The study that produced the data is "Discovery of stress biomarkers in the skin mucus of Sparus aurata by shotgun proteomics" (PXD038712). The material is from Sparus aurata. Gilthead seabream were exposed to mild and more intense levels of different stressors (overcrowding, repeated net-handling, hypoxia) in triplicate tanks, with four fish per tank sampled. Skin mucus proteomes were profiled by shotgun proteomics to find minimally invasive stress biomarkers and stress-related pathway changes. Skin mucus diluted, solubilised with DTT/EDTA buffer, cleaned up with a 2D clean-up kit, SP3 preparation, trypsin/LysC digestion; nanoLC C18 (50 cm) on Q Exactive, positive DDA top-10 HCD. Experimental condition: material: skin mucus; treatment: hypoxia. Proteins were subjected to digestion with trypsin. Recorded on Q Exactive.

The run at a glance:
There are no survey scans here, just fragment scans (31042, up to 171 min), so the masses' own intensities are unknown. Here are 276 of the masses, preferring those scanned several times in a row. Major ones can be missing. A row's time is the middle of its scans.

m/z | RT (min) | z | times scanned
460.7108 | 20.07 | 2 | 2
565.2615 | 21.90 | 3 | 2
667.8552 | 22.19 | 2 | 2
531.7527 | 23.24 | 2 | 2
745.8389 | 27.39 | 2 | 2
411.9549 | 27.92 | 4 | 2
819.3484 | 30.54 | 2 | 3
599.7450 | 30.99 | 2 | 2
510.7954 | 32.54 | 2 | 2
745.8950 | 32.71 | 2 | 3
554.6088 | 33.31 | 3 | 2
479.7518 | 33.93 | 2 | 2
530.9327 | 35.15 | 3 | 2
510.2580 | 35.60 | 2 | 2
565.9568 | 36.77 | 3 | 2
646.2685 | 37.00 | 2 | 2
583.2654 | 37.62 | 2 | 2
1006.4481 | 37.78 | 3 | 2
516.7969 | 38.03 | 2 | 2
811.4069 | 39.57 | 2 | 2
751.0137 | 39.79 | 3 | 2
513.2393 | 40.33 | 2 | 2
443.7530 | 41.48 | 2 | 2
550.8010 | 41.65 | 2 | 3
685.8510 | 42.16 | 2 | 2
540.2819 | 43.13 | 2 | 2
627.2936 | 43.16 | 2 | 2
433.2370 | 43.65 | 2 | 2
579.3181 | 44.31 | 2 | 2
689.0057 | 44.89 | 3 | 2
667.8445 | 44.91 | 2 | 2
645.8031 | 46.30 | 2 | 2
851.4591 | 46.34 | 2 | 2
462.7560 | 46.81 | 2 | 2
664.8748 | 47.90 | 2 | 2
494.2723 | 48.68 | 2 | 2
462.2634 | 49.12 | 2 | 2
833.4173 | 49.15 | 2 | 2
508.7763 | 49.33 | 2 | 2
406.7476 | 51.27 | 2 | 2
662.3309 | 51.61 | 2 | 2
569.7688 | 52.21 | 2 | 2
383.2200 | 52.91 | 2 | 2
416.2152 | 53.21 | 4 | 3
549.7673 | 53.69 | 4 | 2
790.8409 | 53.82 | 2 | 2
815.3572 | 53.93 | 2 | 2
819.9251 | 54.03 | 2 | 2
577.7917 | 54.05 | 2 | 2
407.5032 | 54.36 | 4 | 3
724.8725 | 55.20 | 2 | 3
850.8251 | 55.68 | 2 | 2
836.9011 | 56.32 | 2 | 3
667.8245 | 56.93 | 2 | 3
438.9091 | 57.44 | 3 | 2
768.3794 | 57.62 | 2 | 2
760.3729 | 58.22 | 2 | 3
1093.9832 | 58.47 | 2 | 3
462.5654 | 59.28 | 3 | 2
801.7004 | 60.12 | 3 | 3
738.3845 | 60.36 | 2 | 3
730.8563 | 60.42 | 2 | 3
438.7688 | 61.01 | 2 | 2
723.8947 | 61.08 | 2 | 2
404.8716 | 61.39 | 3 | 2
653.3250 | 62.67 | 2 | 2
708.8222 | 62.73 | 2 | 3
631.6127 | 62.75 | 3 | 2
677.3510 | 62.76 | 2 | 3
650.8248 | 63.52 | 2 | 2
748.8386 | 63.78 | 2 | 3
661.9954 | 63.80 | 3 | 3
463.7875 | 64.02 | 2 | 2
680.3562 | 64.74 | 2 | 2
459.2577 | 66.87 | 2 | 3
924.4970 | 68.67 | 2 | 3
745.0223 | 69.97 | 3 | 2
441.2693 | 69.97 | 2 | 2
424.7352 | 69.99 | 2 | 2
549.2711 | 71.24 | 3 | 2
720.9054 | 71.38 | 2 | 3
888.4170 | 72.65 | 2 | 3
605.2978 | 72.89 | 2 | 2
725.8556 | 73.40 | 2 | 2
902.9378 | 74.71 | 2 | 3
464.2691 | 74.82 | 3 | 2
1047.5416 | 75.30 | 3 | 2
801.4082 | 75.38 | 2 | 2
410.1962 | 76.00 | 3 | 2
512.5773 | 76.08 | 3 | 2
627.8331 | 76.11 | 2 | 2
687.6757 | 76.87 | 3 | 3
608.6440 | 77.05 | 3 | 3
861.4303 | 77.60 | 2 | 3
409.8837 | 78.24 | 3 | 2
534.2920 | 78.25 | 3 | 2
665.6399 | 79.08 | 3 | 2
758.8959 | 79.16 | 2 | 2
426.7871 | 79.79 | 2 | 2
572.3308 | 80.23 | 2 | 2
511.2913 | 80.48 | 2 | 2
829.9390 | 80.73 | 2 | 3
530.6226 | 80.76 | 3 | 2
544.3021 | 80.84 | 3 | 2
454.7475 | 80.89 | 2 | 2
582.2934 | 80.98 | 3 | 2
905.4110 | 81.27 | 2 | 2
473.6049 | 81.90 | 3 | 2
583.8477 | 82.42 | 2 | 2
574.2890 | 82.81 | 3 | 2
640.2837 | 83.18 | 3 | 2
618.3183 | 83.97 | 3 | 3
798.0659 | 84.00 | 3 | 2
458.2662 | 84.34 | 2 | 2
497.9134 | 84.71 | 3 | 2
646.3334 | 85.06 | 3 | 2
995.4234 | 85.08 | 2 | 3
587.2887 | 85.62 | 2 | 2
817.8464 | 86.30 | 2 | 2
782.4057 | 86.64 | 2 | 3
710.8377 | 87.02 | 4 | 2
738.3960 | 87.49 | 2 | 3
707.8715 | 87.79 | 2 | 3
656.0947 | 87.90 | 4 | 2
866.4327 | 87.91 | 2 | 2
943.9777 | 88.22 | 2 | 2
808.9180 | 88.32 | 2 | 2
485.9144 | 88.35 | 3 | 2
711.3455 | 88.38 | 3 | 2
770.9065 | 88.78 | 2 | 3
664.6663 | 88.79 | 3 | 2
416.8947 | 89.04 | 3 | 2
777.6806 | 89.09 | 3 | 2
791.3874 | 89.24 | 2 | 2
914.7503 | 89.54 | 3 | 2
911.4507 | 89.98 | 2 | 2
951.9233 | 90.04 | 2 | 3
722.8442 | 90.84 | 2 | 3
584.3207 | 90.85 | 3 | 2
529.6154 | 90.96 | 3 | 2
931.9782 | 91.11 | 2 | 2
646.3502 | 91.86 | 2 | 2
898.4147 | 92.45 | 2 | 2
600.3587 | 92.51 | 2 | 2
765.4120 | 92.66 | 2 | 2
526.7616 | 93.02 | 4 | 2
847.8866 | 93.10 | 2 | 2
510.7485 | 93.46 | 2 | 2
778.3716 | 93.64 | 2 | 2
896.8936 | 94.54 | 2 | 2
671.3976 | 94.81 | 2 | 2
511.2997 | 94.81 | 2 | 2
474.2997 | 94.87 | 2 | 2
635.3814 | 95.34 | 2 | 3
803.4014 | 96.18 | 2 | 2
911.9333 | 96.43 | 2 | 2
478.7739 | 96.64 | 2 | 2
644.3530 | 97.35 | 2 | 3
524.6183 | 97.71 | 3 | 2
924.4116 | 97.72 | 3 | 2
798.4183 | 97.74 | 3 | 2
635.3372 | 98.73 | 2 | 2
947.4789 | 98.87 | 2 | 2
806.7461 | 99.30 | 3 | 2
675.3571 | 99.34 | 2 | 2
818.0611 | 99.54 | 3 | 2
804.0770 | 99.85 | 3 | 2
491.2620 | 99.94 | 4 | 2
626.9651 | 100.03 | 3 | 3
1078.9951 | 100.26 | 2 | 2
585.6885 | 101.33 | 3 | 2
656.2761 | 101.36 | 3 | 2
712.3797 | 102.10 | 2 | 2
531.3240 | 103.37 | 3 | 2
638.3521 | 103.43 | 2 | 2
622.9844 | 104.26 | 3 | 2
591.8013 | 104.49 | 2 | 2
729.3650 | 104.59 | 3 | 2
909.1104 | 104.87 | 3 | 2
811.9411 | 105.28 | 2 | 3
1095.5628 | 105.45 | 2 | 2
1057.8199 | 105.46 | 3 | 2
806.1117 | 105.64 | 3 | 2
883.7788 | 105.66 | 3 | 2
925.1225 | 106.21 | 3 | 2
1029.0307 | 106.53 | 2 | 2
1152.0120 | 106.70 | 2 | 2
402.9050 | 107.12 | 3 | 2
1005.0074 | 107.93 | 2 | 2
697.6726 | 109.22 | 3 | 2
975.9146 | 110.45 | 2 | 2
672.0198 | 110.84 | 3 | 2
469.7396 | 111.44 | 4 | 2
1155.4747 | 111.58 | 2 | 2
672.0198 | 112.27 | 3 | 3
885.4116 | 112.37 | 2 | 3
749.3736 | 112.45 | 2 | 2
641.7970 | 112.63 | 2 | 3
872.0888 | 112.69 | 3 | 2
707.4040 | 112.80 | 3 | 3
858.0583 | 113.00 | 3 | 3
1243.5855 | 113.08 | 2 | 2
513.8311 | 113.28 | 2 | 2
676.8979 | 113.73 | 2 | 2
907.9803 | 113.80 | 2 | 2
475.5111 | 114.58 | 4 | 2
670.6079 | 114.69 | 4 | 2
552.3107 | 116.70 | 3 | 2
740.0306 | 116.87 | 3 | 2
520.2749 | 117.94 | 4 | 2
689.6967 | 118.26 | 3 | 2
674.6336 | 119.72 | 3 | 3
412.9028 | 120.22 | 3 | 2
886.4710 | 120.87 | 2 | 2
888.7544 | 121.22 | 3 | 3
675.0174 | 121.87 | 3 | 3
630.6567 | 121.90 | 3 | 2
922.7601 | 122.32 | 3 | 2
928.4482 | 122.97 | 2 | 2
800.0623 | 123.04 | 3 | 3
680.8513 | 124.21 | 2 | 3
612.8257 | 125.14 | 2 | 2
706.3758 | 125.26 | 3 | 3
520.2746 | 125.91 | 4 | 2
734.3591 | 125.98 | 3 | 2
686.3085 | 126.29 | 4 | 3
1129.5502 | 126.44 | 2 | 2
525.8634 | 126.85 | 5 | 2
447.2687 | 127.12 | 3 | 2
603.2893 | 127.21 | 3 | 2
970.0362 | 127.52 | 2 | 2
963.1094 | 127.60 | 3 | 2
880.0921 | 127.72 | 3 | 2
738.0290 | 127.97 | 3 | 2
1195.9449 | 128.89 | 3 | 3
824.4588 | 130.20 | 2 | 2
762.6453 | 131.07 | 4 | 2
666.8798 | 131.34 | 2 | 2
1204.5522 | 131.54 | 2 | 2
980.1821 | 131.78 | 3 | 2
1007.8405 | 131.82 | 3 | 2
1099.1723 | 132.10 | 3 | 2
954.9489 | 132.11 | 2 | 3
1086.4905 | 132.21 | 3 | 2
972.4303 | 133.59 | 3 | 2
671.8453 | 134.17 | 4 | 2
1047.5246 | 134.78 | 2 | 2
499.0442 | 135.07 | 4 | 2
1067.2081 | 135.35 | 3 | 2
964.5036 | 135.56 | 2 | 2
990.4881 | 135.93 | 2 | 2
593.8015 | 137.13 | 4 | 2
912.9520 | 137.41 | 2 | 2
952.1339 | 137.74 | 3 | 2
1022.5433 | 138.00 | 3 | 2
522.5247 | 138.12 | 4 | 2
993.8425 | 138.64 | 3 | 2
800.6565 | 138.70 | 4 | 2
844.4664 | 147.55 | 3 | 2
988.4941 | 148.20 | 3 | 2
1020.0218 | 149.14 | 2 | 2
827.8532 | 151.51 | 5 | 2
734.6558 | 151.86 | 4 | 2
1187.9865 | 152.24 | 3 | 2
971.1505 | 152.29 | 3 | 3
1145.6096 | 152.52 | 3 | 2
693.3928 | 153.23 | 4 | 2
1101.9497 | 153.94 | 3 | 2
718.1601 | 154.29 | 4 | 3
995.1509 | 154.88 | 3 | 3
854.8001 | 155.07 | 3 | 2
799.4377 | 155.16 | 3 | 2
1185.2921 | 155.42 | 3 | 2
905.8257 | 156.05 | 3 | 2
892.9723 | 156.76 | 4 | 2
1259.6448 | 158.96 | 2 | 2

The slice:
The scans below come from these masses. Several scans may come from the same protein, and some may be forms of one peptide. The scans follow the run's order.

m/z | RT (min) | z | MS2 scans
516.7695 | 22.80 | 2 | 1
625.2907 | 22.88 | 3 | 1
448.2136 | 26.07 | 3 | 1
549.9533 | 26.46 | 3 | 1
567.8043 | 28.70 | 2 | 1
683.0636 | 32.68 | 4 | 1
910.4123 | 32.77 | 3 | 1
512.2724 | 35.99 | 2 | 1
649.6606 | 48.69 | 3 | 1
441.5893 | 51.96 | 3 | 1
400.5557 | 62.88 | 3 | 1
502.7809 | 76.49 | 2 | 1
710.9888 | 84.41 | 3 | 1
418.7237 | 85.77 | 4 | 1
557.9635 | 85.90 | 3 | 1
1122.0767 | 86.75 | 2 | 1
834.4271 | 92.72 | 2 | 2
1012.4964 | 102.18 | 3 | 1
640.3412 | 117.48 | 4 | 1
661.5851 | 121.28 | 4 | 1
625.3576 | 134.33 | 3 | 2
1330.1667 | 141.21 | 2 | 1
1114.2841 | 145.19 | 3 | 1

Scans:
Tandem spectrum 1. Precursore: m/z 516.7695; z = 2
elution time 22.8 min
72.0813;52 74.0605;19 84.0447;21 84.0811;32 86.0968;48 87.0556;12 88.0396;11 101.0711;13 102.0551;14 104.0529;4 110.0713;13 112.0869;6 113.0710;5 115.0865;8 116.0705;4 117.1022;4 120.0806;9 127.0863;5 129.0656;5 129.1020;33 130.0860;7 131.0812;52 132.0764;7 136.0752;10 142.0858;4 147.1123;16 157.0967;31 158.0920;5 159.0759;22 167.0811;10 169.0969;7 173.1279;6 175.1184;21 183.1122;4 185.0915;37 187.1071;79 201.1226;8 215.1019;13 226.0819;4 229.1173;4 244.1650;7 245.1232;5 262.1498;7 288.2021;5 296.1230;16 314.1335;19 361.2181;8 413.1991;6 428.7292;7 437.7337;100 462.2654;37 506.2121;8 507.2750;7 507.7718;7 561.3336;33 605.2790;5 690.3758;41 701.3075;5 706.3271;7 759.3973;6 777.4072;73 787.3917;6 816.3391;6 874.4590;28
Labelled peaks: 175.12 (y1), 262.15 (y2), 361.22 (y3), 462.27 (y4), 561.33 (y5), 690.38 (y6), 777.41 (y7), 874.46 (y8), 437.73 (y8++), 159.08 (b2), 158.09 (y1-NH3), 245.12 (y2-NH3), 759.40 (y7-H2O), 428.73 (y8-H2O++), 131.08 (a2), 157.10 (internal PS-CO), 167.08 (internal PS-H2O), 169.10 (internal AP), 173.13 (internal VT-CO), 183.11 (internal VT-H2O), 185.09 (internal PS), 187.11 (internal VS), 201.12 (internal VT), 229.12 (internal EV), 296.12 (internal PSE-H2O), 314.13 (internal PSE), 413.20 (internal PSEV), 72.08 (imm. V), 74.06 (imm. T), 84.04 (imm. E-H2O), 102.06 (imm. E), 112.09 (imm. R-NH3)
Suggested sequence: SAPSEVTVSR [0.99]
Protein: Beta/gamma crystallin 'Greek key' domain-containing protein (A0A671WJC7)

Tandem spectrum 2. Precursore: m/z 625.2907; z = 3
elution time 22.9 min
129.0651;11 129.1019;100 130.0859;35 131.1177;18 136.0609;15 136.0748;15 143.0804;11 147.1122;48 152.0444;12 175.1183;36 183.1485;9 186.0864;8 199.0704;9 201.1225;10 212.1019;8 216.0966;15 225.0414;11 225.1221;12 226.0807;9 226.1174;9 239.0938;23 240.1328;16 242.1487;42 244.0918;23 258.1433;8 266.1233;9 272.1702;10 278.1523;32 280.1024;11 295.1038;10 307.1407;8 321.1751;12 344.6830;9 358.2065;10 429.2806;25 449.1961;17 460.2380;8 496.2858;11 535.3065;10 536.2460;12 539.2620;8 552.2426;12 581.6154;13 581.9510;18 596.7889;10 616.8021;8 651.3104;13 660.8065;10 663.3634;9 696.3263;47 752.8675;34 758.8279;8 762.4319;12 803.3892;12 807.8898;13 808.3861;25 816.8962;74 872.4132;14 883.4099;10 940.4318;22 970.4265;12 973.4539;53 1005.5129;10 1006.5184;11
Labelled peaks: 147.11 (y1), 358.21 (y3), 344.68 (y6++), 803.39 (y7), 496.29 (b4), 883.41 (b7), 940.43 (b8), 758.83 (b13++), 129.10 (y1-H2O), 130.09 (y1-NH3), 175.12 (b3-H2O++), 240.13 (b4-NH3++)
Suggested sequence: RPIEEEEGMDDKSPNK [0.90]
Protein: Interleukin enhancer binding factor 3b (ILF3, A0A671Y3T2)

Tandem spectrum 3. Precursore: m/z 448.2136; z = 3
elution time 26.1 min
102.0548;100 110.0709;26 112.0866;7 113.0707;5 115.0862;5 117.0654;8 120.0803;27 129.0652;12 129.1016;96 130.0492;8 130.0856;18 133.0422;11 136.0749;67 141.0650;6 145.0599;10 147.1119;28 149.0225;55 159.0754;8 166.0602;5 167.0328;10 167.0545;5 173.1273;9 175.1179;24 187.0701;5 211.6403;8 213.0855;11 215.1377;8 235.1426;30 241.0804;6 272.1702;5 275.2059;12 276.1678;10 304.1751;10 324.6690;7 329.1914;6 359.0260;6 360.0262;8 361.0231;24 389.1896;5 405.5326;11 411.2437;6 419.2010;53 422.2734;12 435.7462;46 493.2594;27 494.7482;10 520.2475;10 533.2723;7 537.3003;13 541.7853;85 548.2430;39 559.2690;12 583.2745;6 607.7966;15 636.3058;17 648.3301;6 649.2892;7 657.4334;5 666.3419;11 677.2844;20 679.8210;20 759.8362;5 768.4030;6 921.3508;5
Labelled peaks: 147.11 (y1), 275.21 (y2), 422.27 (y3), 211.64 (y3++), 537.30 (y4), 666.34 (y5), 304.18 (b2), 419.20 (b3), 548.24 (b4), 677.28 (b5), 921.35 (b7), 129.10 (y1-H2O), 130.09 (y1-NH3), 648.33 (y5-H2O), 324.67 (y5-H2O++), 389.19 (y6-H2O++), 520.25 (a4), 649.29 (a5), 102.05 (imm. E), 112.09 (imm. R-NH3), 120.08 (imm. F)
Suggested sequence: RFDEEEDFKK [0.99]
Protein: Arginine--tRNA ligase, cytoplasmic (RARS1, A0A671U902)

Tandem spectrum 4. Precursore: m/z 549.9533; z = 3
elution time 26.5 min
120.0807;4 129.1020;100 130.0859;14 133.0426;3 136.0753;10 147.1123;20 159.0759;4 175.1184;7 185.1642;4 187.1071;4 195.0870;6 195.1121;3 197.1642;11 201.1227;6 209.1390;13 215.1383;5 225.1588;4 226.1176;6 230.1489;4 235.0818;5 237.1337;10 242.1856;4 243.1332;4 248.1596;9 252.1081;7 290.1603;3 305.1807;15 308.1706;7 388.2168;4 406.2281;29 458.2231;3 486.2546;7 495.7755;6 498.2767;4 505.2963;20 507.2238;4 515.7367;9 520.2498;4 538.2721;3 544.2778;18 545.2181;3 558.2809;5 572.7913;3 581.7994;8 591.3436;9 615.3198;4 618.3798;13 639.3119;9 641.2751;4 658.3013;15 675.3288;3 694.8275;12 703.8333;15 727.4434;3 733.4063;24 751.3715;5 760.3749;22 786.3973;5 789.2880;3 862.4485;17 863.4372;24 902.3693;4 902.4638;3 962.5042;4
Labelled peaks: 147.11 (y1), 248.16 (y2), 305.18 (y3), 406.23 (y4), 505.30 (y5), 618.38 (y6), 733.41 (y7), 862.45 (y8), 495.78 (y9++), 581.80 (y11++), 639.31 (y12++), 703.83 (y13++), 760.37 (y14++), 242.19 (b2), 486.25 (b4), 658.30 (b6), 786.40 (b7), 458.22 (b8++), 515.74 (b9++), 751.37 (b14++), 129.10 (y1-H2O), 130.09 (y1-NH3), 230.15 (y2-H2O), 388.22 (y4-H2O), 572.79 (y11-H2O++), 694.83 (y13-H2O++), 225.16 (b2-NH3), 641.28 (b6-NH3), 507.22 (b9-NH3++), 544.28 (prec-NH3+++), 159.08 (internal TG), 201.12 (internal VT), 215.14 (internal LE-CO), 243.13 (internal LE)
Suggested sequence: KLEDGDKEDIVTGTK [0.99]
Protein: Proteasome activator complex subunit 3 (PSME3, A0A671XNC0)

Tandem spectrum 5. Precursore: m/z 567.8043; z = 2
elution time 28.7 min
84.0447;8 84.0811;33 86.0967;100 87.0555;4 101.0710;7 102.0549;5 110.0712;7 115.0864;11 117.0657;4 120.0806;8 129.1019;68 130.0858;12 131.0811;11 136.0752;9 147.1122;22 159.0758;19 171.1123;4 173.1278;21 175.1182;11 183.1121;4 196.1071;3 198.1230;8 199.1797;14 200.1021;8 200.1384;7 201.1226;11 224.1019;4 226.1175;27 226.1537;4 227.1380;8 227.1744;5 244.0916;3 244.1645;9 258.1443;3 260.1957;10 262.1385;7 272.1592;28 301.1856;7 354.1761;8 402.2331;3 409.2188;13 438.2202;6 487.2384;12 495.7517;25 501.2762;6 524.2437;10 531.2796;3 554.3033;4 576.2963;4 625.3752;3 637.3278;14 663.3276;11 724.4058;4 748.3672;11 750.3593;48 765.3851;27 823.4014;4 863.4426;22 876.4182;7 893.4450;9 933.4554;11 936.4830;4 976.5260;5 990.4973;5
Labelled peaks: 147.11 (y1), 244.16 (y2), 301.19 (y3), 402.23 (y4), 576.30 (y6), 663.33 (y7), 750.36 (y8), 863.44 (y9), 976.53 (y10), 159.08 (b2), 272.16 (b3), 129.10 (y1-H2O), 130.09 (y1-NH3), 226.15 (y2-H2O), 227.14 (y2-NH3), 131.08 (a2), 84.08 (imm. K-NH3), 86.10 (imm. L/I)
Suggested sequence: SALLSSSSTGPK [0.99]
Protein: Dynein light intermediate chain (DYNC1LI1, A0A671YG44)
Probable co-eluting peptide: GSPQQIDYAR/2 at m/z 567.78, with 175.12 (y1), 409.22 (y3), 524.24 (y4), 637.33 (y5), 765.39 (y6), 893.45 (y7), 990.50 (y8)

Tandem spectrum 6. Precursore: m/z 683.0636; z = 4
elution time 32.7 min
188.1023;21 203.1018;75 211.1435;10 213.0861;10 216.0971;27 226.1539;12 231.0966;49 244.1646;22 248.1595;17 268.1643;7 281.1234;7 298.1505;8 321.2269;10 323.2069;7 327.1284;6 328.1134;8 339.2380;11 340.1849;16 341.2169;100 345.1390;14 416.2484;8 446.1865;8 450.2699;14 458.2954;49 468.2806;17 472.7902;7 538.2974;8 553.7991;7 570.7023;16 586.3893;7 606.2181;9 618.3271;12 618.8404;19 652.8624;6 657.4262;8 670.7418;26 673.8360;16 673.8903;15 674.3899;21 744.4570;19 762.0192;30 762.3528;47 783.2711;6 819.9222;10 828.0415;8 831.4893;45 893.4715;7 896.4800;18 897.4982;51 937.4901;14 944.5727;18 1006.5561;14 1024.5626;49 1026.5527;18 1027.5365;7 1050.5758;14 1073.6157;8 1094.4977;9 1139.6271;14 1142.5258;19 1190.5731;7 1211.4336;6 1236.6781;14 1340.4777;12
Labelled peaks: 248.16 (y2), 458.30 (y4), 586.39 (y5), 657.43 (y6), 744.46 (y7), 831.49 (y8), 416.25 (y8++), 944.57 (y9), 472.79 (y9++), 1073.62 (y10), 819.92 (y16++), 1142.53 (y22++), 762.02 (y22+++), 231.10 (b2), 345.14 (b3), 446.19 (b4), 213.09 (b2-H2O), 327.13 (b3-H2O), 328.11 (b3-NH3), 606.22 (b11-NH3++), 203.10 (a2), 762.35 (y22+++ isotope)
Suggested sequence: TENTPDDSC[+57.0215]AHGANDAELSSAKPITK [0.90]
Protein: Beta/gamma crystallin 'Greek key' domain-containing protein (A0A671WJC7)
Probable co-eluting peptide: KPLEPTASSLPPK/2 at m/z 682.89, with 226.15 (b2), 244.16 (y2), 339.24 (b3), 341.22 (y3), 468.28 (b4), 897.50 (y9), 1024.56 (b10), 1139.63 (y11), 1236.68 (y12)

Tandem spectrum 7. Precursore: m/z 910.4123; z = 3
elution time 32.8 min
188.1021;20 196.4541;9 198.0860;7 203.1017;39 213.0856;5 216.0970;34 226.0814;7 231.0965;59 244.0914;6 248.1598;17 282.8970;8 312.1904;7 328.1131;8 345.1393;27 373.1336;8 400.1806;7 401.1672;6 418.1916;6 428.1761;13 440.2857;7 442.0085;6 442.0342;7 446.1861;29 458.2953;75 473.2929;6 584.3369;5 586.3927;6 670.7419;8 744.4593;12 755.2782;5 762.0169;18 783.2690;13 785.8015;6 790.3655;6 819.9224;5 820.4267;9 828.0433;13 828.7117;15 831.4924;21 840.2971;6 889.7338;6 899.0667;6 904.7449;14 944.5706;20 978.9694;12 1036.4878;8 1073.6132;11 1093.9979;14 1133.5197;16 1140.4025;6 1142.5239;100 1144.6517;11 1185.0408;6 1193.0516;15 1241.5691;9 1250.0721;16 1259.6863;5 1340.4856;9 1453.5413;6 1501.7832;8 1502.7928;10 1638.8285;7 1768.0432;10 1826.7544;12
The same neutral mass as scan 6, at another charge and at about the same time. Recurring here: scan 6's y4, y5, y7, y8, y9, y10, y16++ and y22++.
Labelled peaks: 248.16 (y2), 458.30 (y4), 586.39 (y5), 744.46 (y7), 831.49 (y8), 944.57 (y9), 1073.61 (y10), 1144.65 (y11), 1259.69 (y12), 1501.78 (y15), 1638.83 (y16), 819.92 (y16++), 978.97 (y19++), 1036.49 (y20++), 1094.00 (y21++), 1142.52 (y22++), 1193.05 (y23++), 1250.07 (y24++), 231.10 (b2), 345.14 (b3), 446.19 (b4), 440.29 (y4-H2O), 1133.52 (y22-H2O++), 1241.57 (y24-NH3++), 213.09 (b2-H2O), 328.11 (b3-NH3), 428.18 (b4-H2O), 755.28 (b7-H2O), 1453.54 (b14-NH3), 203.10 (a2), 418.19 (a4), 904.74 (prec-NH3+++), 188.10 (internal NT-CO), 198.09 (internal NT-H2O), 216.10 (internal NT), 226.08 (internal EN-H2O), 244.09 (internal EN), 312.19 (internal PIT), 820.43 (y16++ isotope), 1502.79 (y15 isotope)
Suggested sequence: TENTPDDSC[+57.0215]AHGANDAELSSAKPITK [0.99]
Protein: Beta/gamma crystallin 'Greek key' domain-containing protein (A0A671WJC7)

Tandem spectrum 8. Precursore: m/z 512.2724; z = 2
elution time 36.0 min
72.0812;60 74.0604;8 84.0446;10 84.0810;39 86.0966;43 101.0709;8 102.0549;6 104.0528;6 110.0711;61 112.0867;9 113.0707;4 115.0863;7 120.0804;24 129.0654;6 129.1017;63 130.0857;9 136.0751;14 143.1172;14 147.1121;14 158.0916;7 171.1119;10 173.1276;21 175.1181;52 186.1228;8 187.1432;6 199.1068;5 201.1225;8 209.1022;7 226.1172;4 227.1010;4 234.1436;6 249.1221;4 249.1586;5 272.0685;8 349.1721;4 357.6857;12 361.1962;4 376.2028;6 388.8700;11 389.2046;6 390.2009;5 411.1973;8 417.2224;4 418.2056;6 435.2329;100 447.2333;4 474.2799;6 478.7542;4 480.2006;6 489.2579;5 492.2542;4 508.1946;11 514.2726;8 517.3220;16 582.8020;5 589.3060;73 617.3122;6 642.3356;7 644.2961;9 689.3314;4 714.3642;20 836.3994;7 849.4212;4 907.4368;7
Labelled peaks: 175.12 (y1), 435.23 (y3), 171.11 (b2), 474.28 (b4), 589.31 (b5), 849.42 (b7), 158.09 (y1-NH3), 417.22 (y3-H2O), 418.21 (y3-NH3), 689.33 (y5-NH3), 836.40 (y6-NH3), 907.44 (y7-NH3), 143.12 (a2), 72.08 (imm. V), 112.09 (imm. R-NH3), 120.08 (imm. F), 136.08 (imm. Y)
Suggested sequence: VAFRDPYR [0.90]
Protein: Large ribosomal subunit protein uL2 (RPL8, A0A671XW20)

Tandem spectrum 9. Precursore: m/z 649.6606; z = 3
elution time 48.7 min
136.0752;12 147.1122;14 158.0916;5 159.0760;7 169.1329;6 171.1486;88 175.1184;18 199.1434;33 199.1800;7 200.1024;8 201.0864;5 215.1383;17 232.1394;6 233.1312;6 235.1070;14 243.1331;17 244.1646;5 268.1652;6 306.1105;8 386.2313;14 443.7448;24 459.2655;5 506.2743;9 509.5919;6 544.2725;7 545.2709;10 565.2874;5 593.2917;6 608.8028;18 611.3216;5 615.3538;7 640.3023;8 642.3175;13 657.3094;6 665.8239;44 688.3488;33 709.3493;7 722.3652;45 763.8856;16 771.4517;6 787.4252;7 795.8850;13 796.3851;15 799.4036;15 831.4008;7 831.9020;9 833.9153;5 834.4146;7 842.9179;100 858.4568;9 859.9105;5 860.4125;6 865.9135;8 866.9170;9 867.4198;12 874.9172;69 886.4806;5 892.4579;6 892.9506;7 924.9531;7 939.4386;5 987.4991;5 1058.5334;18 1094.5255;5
Labelled peaks: 175.12 (y1), 232.14 (y2), 459.27 (y4), 615.35 (y6), 771.45 (y7), 386.23 (y7++), 886.48 (y8), 443.74 (y8++), 565.29 (y10++), 608.80 (y11++), 665.82 (y12++), 722.37 (y13++), 795.89 (y14++), 831.40 (y15++), 874.92 (y16++), 199.14 (b2), 158.09 (y1-NH3), 657.31 (y12-NH3++), 763.89 (y14-CH4SO++), 799.40 (y15-CH4SO++), 842.92 (y16-CH4SO++), 865.91 (y16-H2O++), 268.17 (b3-H2O), 171.15 (a2), 159.08 (internal SA), 306.11 (internal SAM[+15.9949]), 796.39 (y14++ isotope), 831.90 (y15++ isotope)
Suggested sequence: VVSAM[+15.9949]INSQDDRGVVQGR [0.99]
Protein: Protein-glutamine gamma-glutamyltransferase 2 (A0A671URP0)

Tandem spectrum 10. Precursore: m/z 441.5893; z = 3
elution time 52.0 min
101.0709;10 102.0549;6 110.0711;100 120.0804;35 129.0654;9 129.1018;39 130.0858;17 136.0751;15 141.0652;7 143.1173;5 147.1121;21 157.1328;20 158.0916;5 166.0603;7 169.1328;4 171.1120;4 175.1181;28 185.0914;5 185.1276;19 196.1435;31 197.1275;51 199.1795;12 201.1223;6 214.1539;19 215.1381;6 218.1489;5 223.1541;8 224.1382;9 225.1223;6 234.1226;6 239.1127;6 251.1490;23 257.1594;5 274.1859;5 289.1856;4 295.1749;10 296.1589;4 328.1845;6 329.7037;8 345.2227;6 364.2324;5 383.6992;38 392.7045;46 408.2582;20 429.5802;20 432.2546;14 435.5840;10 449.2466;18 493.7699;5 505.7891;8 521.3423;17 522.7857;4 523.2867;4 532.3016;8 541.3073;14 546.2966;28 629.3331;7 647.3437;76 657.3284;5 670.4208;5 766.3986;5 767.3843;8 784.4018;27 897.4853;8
Labelled peaks: 175.12 (y1), 274.19 (y2), 345.22 (y3), 432.25 (y4), 546.30 (y5), 647.34 (y6), 784.40 (y7), 392.70 (y7++), 897.49 (y8), 449.25 (y8++), 505.79 (y9++), 541.31 (y10++), 158.09 (y1-NH3), 257.16 (y2-NH3), 629.33 (y6-H2O), 766.40 (y7-H2O), 383.70 (y7-H2O++), 532.30 (y10-H2O++), 224.14 (b2-H2O), 225.12 (b2-NH3), 295.17 (b3-H2O), 296.16 (b3-NH3), 408.26 (b4-H2O), 521.34 (b5-H2O), 329.70 (b6-H2O++), 101.07 (a1), 214.15 (a2), 435.58 (prec-H2O+++), 143.12 (internal AV-CO), 157.13 (internal LA-CO), 171.11 (internal AV), 185.13 (internal LA), 223.15 (internal LH-CO), 239.11 (internal HT), 251.15 (internal LH), 364.23 (internal LLH), 110.07 (imm. H)
Suggested sequence: QLALLHTNSAVR [0.99]
Protein: Eukaryotic translation initiation factor 3 subunit I (EIF3I, A0A671THB7)

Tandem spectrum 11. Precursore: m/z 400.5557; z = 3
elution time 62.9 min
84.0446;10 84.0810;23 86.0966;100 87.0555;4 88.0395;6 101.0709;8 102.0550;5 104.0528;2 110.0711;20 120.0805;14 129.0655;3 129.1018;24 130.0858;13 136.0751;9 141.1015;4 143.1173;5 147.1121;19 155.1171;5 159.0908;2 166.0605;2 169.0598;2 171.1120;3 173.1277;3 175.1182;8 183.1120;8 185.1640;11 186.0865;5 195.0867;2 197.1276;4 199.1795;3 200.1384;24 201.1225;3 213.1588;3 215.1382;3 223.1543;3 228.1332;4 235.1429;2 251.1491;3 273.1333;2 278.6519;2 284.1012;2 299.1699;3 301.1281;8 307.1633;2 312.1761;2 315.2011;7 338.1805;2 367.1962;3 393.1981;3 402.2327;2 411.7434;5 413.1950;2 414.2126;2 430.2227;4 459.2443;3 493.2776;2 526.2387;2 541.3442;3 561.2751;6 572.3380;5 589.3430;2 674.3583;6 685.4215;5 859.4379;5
Labelled peaks: 147.11 (y1), 367.20 (y3), 561.28 (y5), 674.36 (y6), 859.44 (y8), 430.22 (y8++), 228.13 (b2), 129.10 (y1-H2O), 130.09 (y1-NH3), 393.20 (y7-NH3++), 87.06 (a1), 200.14 (a2), 143.12 (internal LG-CO), 171.11 (internal LG), 186.09 (internal GQ), 195.09 (internal GH), 299.17 (internal LGQ), 84.04 (imm. Q-NH3), 84.08 (imm. K-NH3), 86.10 (imm. L/I), 101.07 (imm. Q), 110.07 (imm. H), 136.08 (imm. Y)
Suggested sequence: NILGQIGHGYK [0.99]
Protein: Short/branched chain specific acyl-CoA dehydrogenase, mitochondrial (ACADSB, A0A671Y0M4)

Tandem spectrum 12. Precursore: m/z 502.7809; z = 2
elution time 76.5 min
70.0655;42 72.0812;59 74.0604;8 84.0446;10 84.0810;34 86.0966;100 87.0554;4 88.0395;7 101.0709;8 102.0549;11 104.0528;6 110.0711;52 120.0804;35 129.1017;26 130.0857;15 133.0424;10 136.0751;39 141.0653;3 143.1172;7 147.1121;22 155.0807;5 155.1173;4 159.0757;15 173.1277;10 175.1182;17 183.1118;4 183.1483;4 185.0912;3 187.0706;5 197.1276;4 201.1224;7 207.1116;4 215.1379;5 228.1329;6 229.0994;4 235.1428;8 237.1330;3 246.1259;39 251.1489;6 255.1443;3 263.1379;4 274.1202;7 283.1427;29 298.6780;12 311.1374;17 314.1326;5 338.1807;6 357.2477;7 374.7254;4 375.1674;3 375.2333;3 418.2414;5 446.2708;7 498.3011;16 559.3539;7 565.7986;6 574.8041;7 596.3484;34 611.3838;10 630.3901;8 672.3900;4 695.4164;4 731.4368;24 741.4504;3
Labelled peaks: 175.12 (y1), 375.23 (y3), 446.27 (y4), 559.35 (y5), 630.39 (y6), 731.44 (y7), 274.12 (b2), 375.17 (b3), 133.04 (a1), 246.13 (a2), 74.06 (imm. T), 86.10 (imm. L/I)
Suggested sequence: C[+57.0215]LTALASLR [0.99]
Protein: Interleukin enhancer binding factor 3b (ILF3, A0A671Y3T2)

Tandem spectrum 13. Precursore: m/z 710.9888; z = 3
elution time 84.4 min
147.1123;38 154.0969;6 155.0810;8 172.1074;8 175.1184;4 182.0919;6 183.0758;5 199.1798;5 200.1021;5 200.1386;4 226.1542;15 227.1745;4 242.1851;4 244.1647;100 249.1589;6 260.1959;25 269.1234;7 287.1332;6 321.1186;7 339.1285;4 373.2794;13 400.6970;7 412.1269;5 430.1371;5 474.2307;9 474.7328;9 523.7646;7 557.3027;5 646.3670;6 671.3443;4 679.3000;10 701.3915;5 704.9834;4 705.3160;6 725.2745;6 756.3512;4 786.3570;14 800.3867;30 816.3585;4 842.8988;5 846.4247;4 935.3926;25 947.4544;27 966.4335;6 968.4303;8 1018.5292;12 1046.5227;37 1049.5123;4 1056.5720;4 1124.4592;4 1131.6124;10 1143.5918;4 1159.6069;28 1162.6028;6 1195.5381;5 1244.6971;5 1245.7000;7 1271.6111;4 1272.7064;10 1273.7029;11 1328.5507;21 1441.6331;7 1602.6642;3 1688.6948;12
Labelled peaks: 147.11 (y1), 244.16 (y2), 756.35 (y6), 968.43 (y8), 786.36 (y13++), 842.90 (y14++), 966.43 (y16++), 200.10 (b2), 287.13 (b3), 226.15 (y2-H2O), 182.09 (b2-H2O), 183.08 (b2-NH3), 269.12 (b3-H2O), 430.14 (b4-NH3), 679.30 (b12-H2O++), 935.39 (b16-H2O++), 172.11 (a2), 704.98 (prec-H2O+++), 705.32 (prec-NH3+++), 725.27 (internal PDFSYD)
Suggested sequence: QASC[+57.0215]LGFNREPDFSYDPK [0.90]
Protein: Uncharacterized LOC115577661 (LOC115577661, A0A671USF7)
Probable co-eluting peptide: RATVENEFVLLK/2 at m/z 709.90, with 260.20 (y2), 373.28 (y3), 557.30 (b5), 671.34 (b6), 800.39 (b7), 947.45 (b8), 1046.52 (b9), 1159.61 (b10)

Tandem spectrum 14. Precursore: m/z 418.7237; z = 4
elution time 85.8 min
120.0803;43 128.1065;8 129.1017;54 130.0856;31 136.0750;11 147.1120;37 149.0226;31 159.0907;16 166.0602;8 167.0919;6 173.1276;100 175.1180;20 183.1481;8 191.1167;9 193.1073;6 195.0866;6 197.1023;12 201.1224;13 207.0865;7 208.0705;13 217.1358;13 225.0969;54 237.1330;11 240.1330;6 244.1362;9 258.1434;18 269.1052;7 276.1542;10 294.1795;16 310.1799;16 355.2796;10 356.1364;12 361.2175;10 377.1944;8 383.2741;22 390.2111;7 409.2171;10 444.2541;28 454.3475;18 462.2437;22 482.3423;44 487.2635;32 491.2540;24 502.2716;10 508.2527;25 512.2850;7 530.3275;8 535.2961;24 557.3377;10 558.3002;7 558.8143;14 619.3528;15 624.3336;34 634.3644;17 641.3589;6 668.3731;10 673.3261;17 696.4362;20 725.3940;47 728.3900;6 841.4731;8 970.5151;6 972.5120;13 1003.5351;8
Labelled peaks: 147.11 (y1), 276.15 (y2), 1003.54 (y8), 502.27 (y8++), 558.81 (y9++), 624.33 (y10++), 462.24 (y11+++), 491.25 (y12+++), 201.12 (b2), 129.10 (y1-H2O), 130.09 (y1-NH3), 258.14 (y2-H2O), 173.13 (a2), 356.14 (internal SHM)
Suggested sequence: SLSHMLTVRLEEEK [0.99]
Protein: Coatomer subunit beta (COPB1, A0A671UWT9)
Probable co-eluting peptide: VHIGQVIM[+15.9949]SVR/3 at m/z 418.90, with 175.12 (y1), 237.13 (b2), 361.22 (y3), 508.25 (y4), 535.30 (b5), 634.36 (b6)

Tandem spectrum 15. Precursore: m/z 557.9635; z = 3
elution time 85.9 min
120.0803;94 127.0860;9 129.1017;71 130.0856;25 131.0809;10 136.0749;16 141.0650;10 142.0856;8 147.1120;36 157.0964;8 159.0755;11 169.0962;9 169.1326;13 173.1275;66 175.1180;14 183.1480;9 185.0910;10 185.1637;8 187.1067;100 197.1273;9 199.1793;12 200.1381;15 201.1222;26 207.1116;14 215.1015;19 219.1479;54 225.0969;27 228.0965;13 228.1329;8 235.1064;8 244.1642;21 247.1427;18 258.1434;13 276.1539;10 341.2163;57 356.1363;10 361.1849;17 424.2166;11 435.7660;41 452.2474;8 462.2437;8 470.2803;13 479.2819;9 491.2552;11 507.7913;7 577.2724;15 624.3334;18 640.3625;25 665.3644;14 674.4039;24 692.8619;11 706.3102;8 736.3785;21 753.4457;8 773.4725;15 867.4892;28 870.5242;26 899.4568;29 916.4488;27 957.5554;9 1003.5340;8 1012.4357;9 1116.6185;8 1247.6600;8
The same neutral mass as scan 14, in a different charge state and at about the same time. Shared peaks include scan 14's b2, y1, y2, y8, y10++, y11+++ and y12+++.
Labelled peaks: 147.11 (y1), 276.15 (y2), 1003.53 (y8), 1116.62 (y9), 1247.66 (y10), 624.33 (y10++), 692.86 (y11++), 462.24 (y11+++), 736.38 (y12++), 491.26 (y12+++), 201.12 (b2), 129.10 (y1-H2O), 130.09 (y1-NH3), 258.14 (y2-H2O), 173.13 (a2)
Suggested sequence: SLSHMLTVRLEEEK [0.99]
Protein: Coatomer subunit beta (COPB1, A0A671UWT9)

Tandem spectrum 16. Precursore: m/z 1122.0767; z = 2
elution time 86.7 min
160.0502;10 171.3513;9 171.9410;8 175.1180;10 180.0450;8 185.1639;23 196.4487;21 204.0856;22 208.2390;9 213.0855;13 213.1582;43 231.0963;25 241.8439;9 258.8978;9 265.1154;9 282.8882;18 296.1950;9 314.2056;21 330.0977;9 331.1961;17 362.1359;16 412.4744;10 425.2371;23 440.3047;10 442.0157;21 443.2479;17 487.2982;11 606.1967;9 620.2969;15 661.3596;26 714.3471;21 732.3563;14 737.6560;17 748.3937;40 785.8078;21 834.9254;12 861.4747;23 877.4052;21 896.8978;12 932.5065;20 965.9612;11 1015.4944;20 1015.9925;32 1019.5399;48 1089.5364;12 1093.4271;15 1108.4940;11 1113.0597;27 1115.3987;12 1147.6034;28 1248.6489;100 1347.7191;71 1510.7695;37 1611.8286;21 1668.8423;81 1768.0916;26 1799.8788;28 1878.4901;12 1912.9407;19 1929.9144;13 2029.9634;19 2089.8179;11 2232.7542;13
Labelled peaks: 331.20 (y3), 487.30 (y4), 661.36 (y6), 748.39 (y7), 861.47 (y8), 932.51 (y9), 1019.54 (y10), 1147.60 (y11), 1248.65 (y12), 1347.72 (y13), 1510.77 (y14), 1611.83 (y15), 834.93 (y16++), 1799.88 (y17), 2029.96 (y19), 1015.49 (y19++), 213.16 (b2), 314.21 (b3), 443.25 (b4), 732.36 (b7), 296.20 (b3-H2O), 425.24 (b4-H2O), 714.35 (b7-H2O), 877.41 (b8-H2O), 185.16 (a2), 1113.06 (prec-NH3++), 213.09 (internal TE-H2O), 231.10 (internal TE), 265.12 (internal TY), 362.14 (internal TEM), 1015.99 (y19++ isotope)
Suggested sequence: LVTEMGTYVTQSALSSSRPSK picked at isotope +1 [0.99]
Protein: Coatomer subunit beta (COPB1, A0A671UWT9)

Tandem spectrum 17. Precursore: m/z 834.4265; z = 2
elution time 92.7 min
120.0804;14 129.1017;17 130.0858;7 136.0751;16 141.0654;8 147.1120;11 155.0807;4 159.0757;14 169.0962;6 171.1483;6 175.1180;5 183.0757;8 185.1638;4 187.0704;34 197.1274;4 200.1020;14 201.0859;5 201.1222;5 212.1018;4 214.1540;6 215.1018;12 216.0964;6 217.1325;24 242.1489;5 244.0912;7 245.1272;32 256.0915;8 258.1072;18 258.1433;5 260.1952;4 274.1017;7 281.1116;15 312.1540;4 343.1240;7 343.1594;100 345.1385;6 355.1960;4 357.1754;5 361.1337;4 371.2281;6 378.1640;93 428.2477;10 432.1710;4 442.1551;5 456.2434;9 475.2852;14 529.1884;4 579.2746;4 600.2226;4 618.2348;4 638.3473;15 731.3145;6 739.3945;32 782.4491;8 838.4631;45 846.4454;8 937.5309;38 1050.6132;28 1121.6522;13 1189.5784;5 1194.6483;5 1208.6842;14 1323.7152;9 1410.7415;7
Labelled peaks: no assignments
Suggested sequence: not identified

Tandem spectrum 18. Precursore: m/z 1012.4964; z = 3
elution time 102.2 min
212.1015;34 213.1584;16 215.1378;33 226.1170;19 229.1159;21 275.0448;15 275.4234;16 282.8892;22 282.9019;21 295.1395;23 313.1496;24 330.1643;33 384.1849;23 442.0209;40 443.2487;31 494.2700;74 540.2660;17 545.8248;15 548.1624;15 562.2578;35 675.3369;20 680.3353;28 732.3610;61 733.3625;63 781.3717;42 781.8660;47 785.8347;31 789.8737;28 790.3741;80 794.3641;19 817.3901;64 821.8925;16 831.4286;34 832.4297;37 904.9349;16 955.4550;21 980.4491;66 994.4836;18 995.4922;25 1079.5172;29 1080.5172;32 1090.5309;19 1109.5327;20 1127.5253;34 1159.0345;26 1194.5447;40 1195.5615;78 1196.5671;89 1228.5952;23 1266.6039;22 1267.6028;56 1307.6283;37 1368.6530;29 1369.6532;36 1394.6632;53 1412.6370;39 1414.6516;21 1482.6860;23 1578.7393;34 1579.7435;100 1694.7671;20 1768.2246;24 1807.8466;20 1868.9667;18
Labelled peaks: 494.27 (y4), 680.34 (y6), 817.39 (y7), 980.45 (y8), 1079.52 (y9), 540.27 (y9++), 1194.54 (y10), 1307.63 (y11), 1394.66 (y12), 1807.85 (y16), 1159.03 (y21++), 213.16 (b2), 1228.60 (b11), 1414.65 (b13), 1080.52 (y9 isotope)
Suggested sequence: VITNYQSAHDVDANLSIDVYHADYGVR [0.90]
Protein: Protein-glutamine gamma-glutamyltransferase 2 (A0A671URP0)

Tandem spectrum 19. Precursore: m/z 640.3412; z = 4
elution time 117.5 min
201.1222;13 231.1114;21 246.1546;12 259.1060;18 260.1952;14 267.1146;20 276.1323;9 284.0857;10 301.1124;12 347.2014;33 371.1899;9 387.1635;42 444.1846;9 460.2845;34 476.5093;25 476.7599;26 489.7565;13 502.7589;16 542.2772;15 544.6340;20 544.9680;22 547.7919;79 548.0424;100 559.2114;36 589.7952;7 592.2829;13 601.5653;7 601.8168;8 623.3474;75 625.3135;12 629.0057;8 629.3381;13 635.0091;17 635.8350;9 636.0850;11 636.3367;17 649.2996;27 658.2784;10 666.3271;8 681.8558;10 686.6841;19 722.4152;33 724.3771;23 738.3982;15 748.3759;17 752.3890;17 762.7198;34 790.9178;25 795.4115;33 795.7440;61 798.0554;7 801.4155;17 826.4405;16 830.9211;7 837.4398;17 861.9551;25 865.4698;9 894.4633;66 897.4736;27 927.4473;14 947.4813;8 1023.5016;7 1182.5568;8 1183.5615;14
Labelled peaks: no assignments
Suggested sequence: no reliable match

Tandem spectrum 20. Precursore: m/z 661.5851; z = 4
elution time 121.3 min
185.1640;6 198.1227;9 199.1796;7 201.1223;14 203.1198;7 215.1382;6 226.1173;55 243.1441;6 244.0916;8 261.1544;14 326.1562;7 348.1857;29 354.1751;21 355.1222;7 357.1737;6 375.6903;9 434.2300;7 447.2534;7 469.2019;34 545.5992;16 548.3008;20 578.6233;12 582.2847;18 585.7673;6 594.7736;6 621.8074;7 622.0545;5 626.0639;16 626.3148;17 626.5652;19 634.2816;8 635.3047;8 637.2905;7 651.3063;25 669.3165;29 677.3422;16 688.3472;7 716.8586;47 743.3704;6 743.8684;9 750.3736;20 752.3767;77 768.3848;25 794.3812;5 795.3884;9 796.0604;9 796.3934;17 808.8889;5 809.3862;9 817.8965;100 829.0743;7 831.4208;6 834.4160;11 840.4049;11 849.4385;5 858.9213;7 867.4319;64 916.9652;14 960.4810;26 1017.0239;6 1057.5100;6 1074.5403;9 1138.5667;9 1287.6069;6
Labelled peaks: 261.15 (y2), 348.19 (y3), 447.25 (y4), 548.30 (y5), 677.34 (y6), 840.40 (y7), 688.35 (y11++), 716.86 (y12++), 752.38 (y13++), 817.90 (y14++), 545.60 (y14+++), 867.43 (y15++), 578.62 (y15+++), 916.97 (y16++), 960.48 (y17++), 1017.02 (y18++), 1074.54 (y19++), 1138.57 (y20++), 834.42 (y22+++), 626.06 (y22++++), 243.14 (y2-H2O), 743.37 (y13-H2O++), 743.87 (y13-NH3++), 808.89 (y14-H2O++), 809.39 (y14-NH3++), 858.92 (y15-NH3++), 198.12 (internal PQ-CO), 201.12 (internal LS), 226.12 (internal PQ), 244.09 (internal QD), 354.18 (internal PQQ), 357.17 (internal QDL), 469.20 (internal PQQD), 582.28 (internal PQQDL), 669.32 (internal PQQDLS), 626.31 (y22++++ isotope), 626.57 (y22++++ 2nd isotope)
Suggested sequence: AAPQQDLSVVMAGIREHYETVSNK [0.99]
Protein: Keratin, type I cytoskeletal 13-like (LOC115576000, A0A671WK39) (or a close relative)

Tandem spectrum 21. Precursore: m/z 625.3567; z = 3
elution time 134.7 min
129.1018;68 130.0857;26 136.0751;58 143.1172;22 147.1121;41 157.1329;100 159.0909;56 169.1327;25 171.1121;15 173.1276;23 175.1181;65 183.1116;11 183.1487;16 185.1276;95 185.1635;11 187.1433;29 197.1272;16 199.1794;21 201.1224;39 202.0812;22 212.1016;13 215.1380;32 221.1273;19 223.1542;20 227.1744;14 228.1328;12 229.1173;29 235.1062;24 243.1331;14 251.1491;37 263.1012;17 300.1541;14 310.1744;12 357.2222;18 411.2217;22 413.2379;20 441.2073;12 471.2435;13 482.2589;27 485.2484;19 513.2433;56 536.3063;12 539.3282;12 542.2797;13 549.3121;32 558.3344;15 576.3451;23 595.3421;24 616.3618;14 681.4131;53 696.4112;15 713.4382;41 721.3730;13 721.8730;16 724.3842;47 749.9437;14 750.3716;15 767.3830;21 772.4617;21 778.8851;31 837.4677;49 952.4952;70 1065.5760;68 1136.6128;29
Labelled peaks: 175.12 (y1), 713.44 (y6), 357.22 (y6++), 576.35 (y10++), 681.41 (y12++), 749.94 (y13++), 263.10 (b2), 513.24 (b4), 696.41 (y6-NH3), 616.36 (y11-NH3++), 235.11 (a2), 485.25 (a4)
Suggested sequence: DFLHLPPEIVPATLRR [0.90]
Protein: Ribosomal protein S10 (RPS10, A0A671YT25)

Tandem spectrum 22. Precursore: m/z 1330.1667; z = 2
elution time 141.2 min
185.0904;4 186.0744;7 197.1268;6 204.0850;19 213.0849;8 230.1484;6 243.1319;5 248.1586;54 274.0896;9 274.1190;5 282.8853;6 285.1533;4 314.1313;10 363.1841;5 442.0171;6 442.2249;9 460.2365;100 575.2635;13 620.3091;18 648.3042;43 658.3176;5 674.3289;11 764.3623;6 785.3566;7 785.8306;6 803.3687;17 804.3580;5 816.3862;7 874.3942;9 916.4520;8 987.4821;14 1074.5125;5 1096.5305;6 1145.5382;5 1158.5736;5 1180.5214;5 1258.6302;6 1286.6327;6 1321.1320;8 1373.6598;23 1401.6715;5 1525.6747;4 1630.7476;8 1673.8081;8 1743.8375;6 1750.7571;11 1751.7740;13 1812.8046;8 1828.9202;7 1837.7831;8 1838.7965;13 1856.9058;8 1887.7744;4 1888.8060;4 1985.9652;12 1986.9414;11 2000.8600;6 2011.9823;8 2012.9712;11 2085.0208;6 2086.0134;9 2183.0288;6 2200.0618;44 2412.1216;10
Labelled peaks: 248.16 (y2), 363.18 (y3), 460.24 (y4), 575.26 (y5), 674.33 (y6), 803.37 (y7), 916.45 (y8), 1158.57 (y10), 1286.63 (y11), 1401.67 (y12), 2011.98 (y18), 648.30 (b5), 874.39 (b7), 987.48 (b8), 1074.51 (b9), 1145.54 (b10), 1258.63 (b11), 1373.66 (b12), 1630.75 (b14), 1743.84 (b15), 1856.91 (b16), 1985.97 (b17), 2085.02 (b18), 2200.06 (b19), 2412.12 (b21), 230.15 (y2-H2O), 442.22 (y4-H2O), 785.36 (y7-H2O), 2183.03 (b19-NH3), 620.31 (a5), 1828.92 (a16), 1321.13 (prec-H2O++), 185.09 (internal DP-CO), 197.13 (internal VP), 213.08 (internal DP), 243.13 (internal EI), 314.13 (internal PDT), 2012.97 (y18 isotope), 2086.01 (b18 isotope)
Suggested sequence: RDNYVPEISALDQELIEVDPDTK [0.90]
Protein: a variant or close relative of Small ribosomal subunit protein eS17 (RPS17, A0A671TLV1)

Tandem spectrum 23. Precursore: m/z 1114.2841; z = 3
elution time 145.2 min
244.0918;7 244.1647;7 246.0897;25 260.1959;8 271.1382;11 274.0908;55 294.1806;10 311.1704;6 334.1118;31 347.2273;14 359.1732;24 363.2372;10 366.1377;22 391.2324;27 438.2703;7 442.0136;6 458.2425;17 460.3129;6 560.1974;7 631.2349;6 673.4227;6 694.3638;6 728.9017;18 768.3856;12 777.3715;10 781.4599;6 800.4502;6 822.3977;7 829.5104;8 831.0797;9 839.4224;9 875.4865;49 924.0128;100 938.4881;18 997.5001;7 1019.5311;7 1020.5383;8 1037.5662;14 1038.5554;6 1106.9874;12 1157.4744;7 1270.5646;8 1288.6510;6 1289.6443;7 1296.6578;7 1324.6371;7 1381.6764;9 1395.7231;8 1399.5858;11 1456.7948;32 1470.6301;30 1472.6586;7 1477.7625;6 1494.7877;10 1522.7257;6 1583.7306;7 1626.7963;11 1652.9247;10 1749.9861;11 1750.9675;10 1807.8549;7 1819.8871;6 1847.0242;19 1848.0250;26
Labelled peaks: 260.20 (y2), 347.23 (y3), 460.31 (y4), 673.42 (y6), 829.51 (y8), 1456.79 (y14), 728.90 (y14++), 1652.92 (y16), 875.49 (y17++), 1847.02 (y18), 924.01 (y18++), 246.09 (b2), 359.17 (b3), 458.24 (b4), 781.46 (b7), 1296.66 (b12), 1395.72 (b13), 1494.79 (b14), 1477.76 (b14-NH3), 271.14 (internal GVN), 294.18 (internal VPP), 391.23 (internal VPPP), 438.27 (internal PIIN), 1848.03 (y18 isotope)
Suggested sequence: MNIVPIINTNDAVVPPPVPSSDLQGVNVISIK [0.90]
Protein: Delta-1-pyrroline-5-carboxylate synthase (ALDH18A1, A0A671WVP4)

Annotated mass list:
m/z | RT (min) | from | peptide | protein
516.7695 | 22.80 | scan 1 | SAPSEVTVSR | Beta/gamma crystallin 'Greek key' domain-containing protein (A0A671WJC7)
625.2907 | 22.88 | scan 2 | RPIEEEEGMDDKSPNK | ILF3
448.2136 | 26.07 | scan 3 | RFDEEEDFKK | RARS1
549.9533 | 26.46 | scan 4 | KLEDGDKEDIVTGTK | PSME3
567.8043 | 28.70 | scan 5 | SALLSSSSTGPK | DYNC1LI1
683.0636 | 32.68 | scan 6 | TENTPDDSC[+57.0215]AHGANDAELSSAKPITK | Beta/gamma crystallin 'Greek key' domain-containing protein (A0A671WJC7)
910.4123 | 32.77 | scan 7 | TENTPDDSC[+57.0215]AHGANDAELSSAKPITK | Beta/gamma crystallin 'Greek key' domain-containing protein (A0A671WJC7)
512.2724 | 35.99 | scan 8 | VAFRDPYR | RPL8
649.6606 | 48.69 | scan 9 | VVSAM[+15.9949]INSQDDRGVVQGR | Protein-glutamine gamma-glutamyltransferase 2 (A0A671URP0)
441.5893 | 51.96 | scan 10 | QLALLHTNSAVR | EIF3I
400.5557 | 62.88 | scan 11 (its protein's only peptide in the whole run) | NILGQIGHGYK | ACADSB (rests on one peptide)
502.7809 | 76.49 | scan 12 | C[+57.0215]LTALASLR | ILF3
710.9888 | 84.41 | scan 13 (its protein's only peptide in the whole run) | QASC[+57.0215]LGFNREPDFSYDPK | Uncharacterized LOC115577661 (A0A671USF7) (rests on one peptide)
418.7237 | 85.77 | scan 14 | SLSHMLTVRLEEEK | COPB1
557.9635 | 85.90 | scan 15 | SLSHMLTVRLEEEK | COPB1
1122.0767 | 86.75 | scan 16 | LVTEMGTYVTQSALSSSRPSK picked at isotope +1 | COPB1
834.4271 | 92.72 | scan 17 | unlabelled | -
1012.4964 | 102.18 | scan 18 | VITNYQSAHDVDANLSIDVYHADYGVR | Protein-glutamine gamma-glutamyltransferase 2 (A0A671URP0)
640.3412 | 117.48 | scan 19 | unlabelled | -
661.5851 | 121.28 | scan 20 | AAPQQDLSVVMAGIREHYETVSNK | Keratin, type I cytoskeletal 13-like (A0A671WK39) (or a close relative)
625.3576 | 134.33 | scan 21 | DFLHLPPEIVPATLRR | RPS10
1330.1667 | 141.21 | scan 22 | RDNYVPEISALDQELIEVDPDTK | a variant or close relative of RPS17
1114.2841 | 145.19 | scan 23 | MNIVPIINTNDAVVPPPVPSSDLQGVNVISIK | ALDH18A1

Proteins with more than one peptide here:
- Scans 1, 6 and 7: 2 peptides of Beta/gamma crystallin 'Greek key' domain-containing protein (A0A671WJC7). These scans cover residues 498-523 and 587-596 of its 1578 residues.
- Scans 2 and 12: 2 peptides of Interleukin enhancer binding factor 3b (ILF3, A0A671Y3T2). These scans cover residues 199-207 and 367-382 of its 862 residues.
- Scans 9 and 18: 2 peptides of Protein-glutamine gamma-glutamyltransferase 2 (A0A671URP0). These scans cover residues 228-245 and 302-328 of its 460 residues.
- Scans 14, 15 and 16: 2 peptides of Coatomer subunit beta (COPB1, A0A671UWT9). These scans cover residues 514-534 and 638-651 of its 953 residues.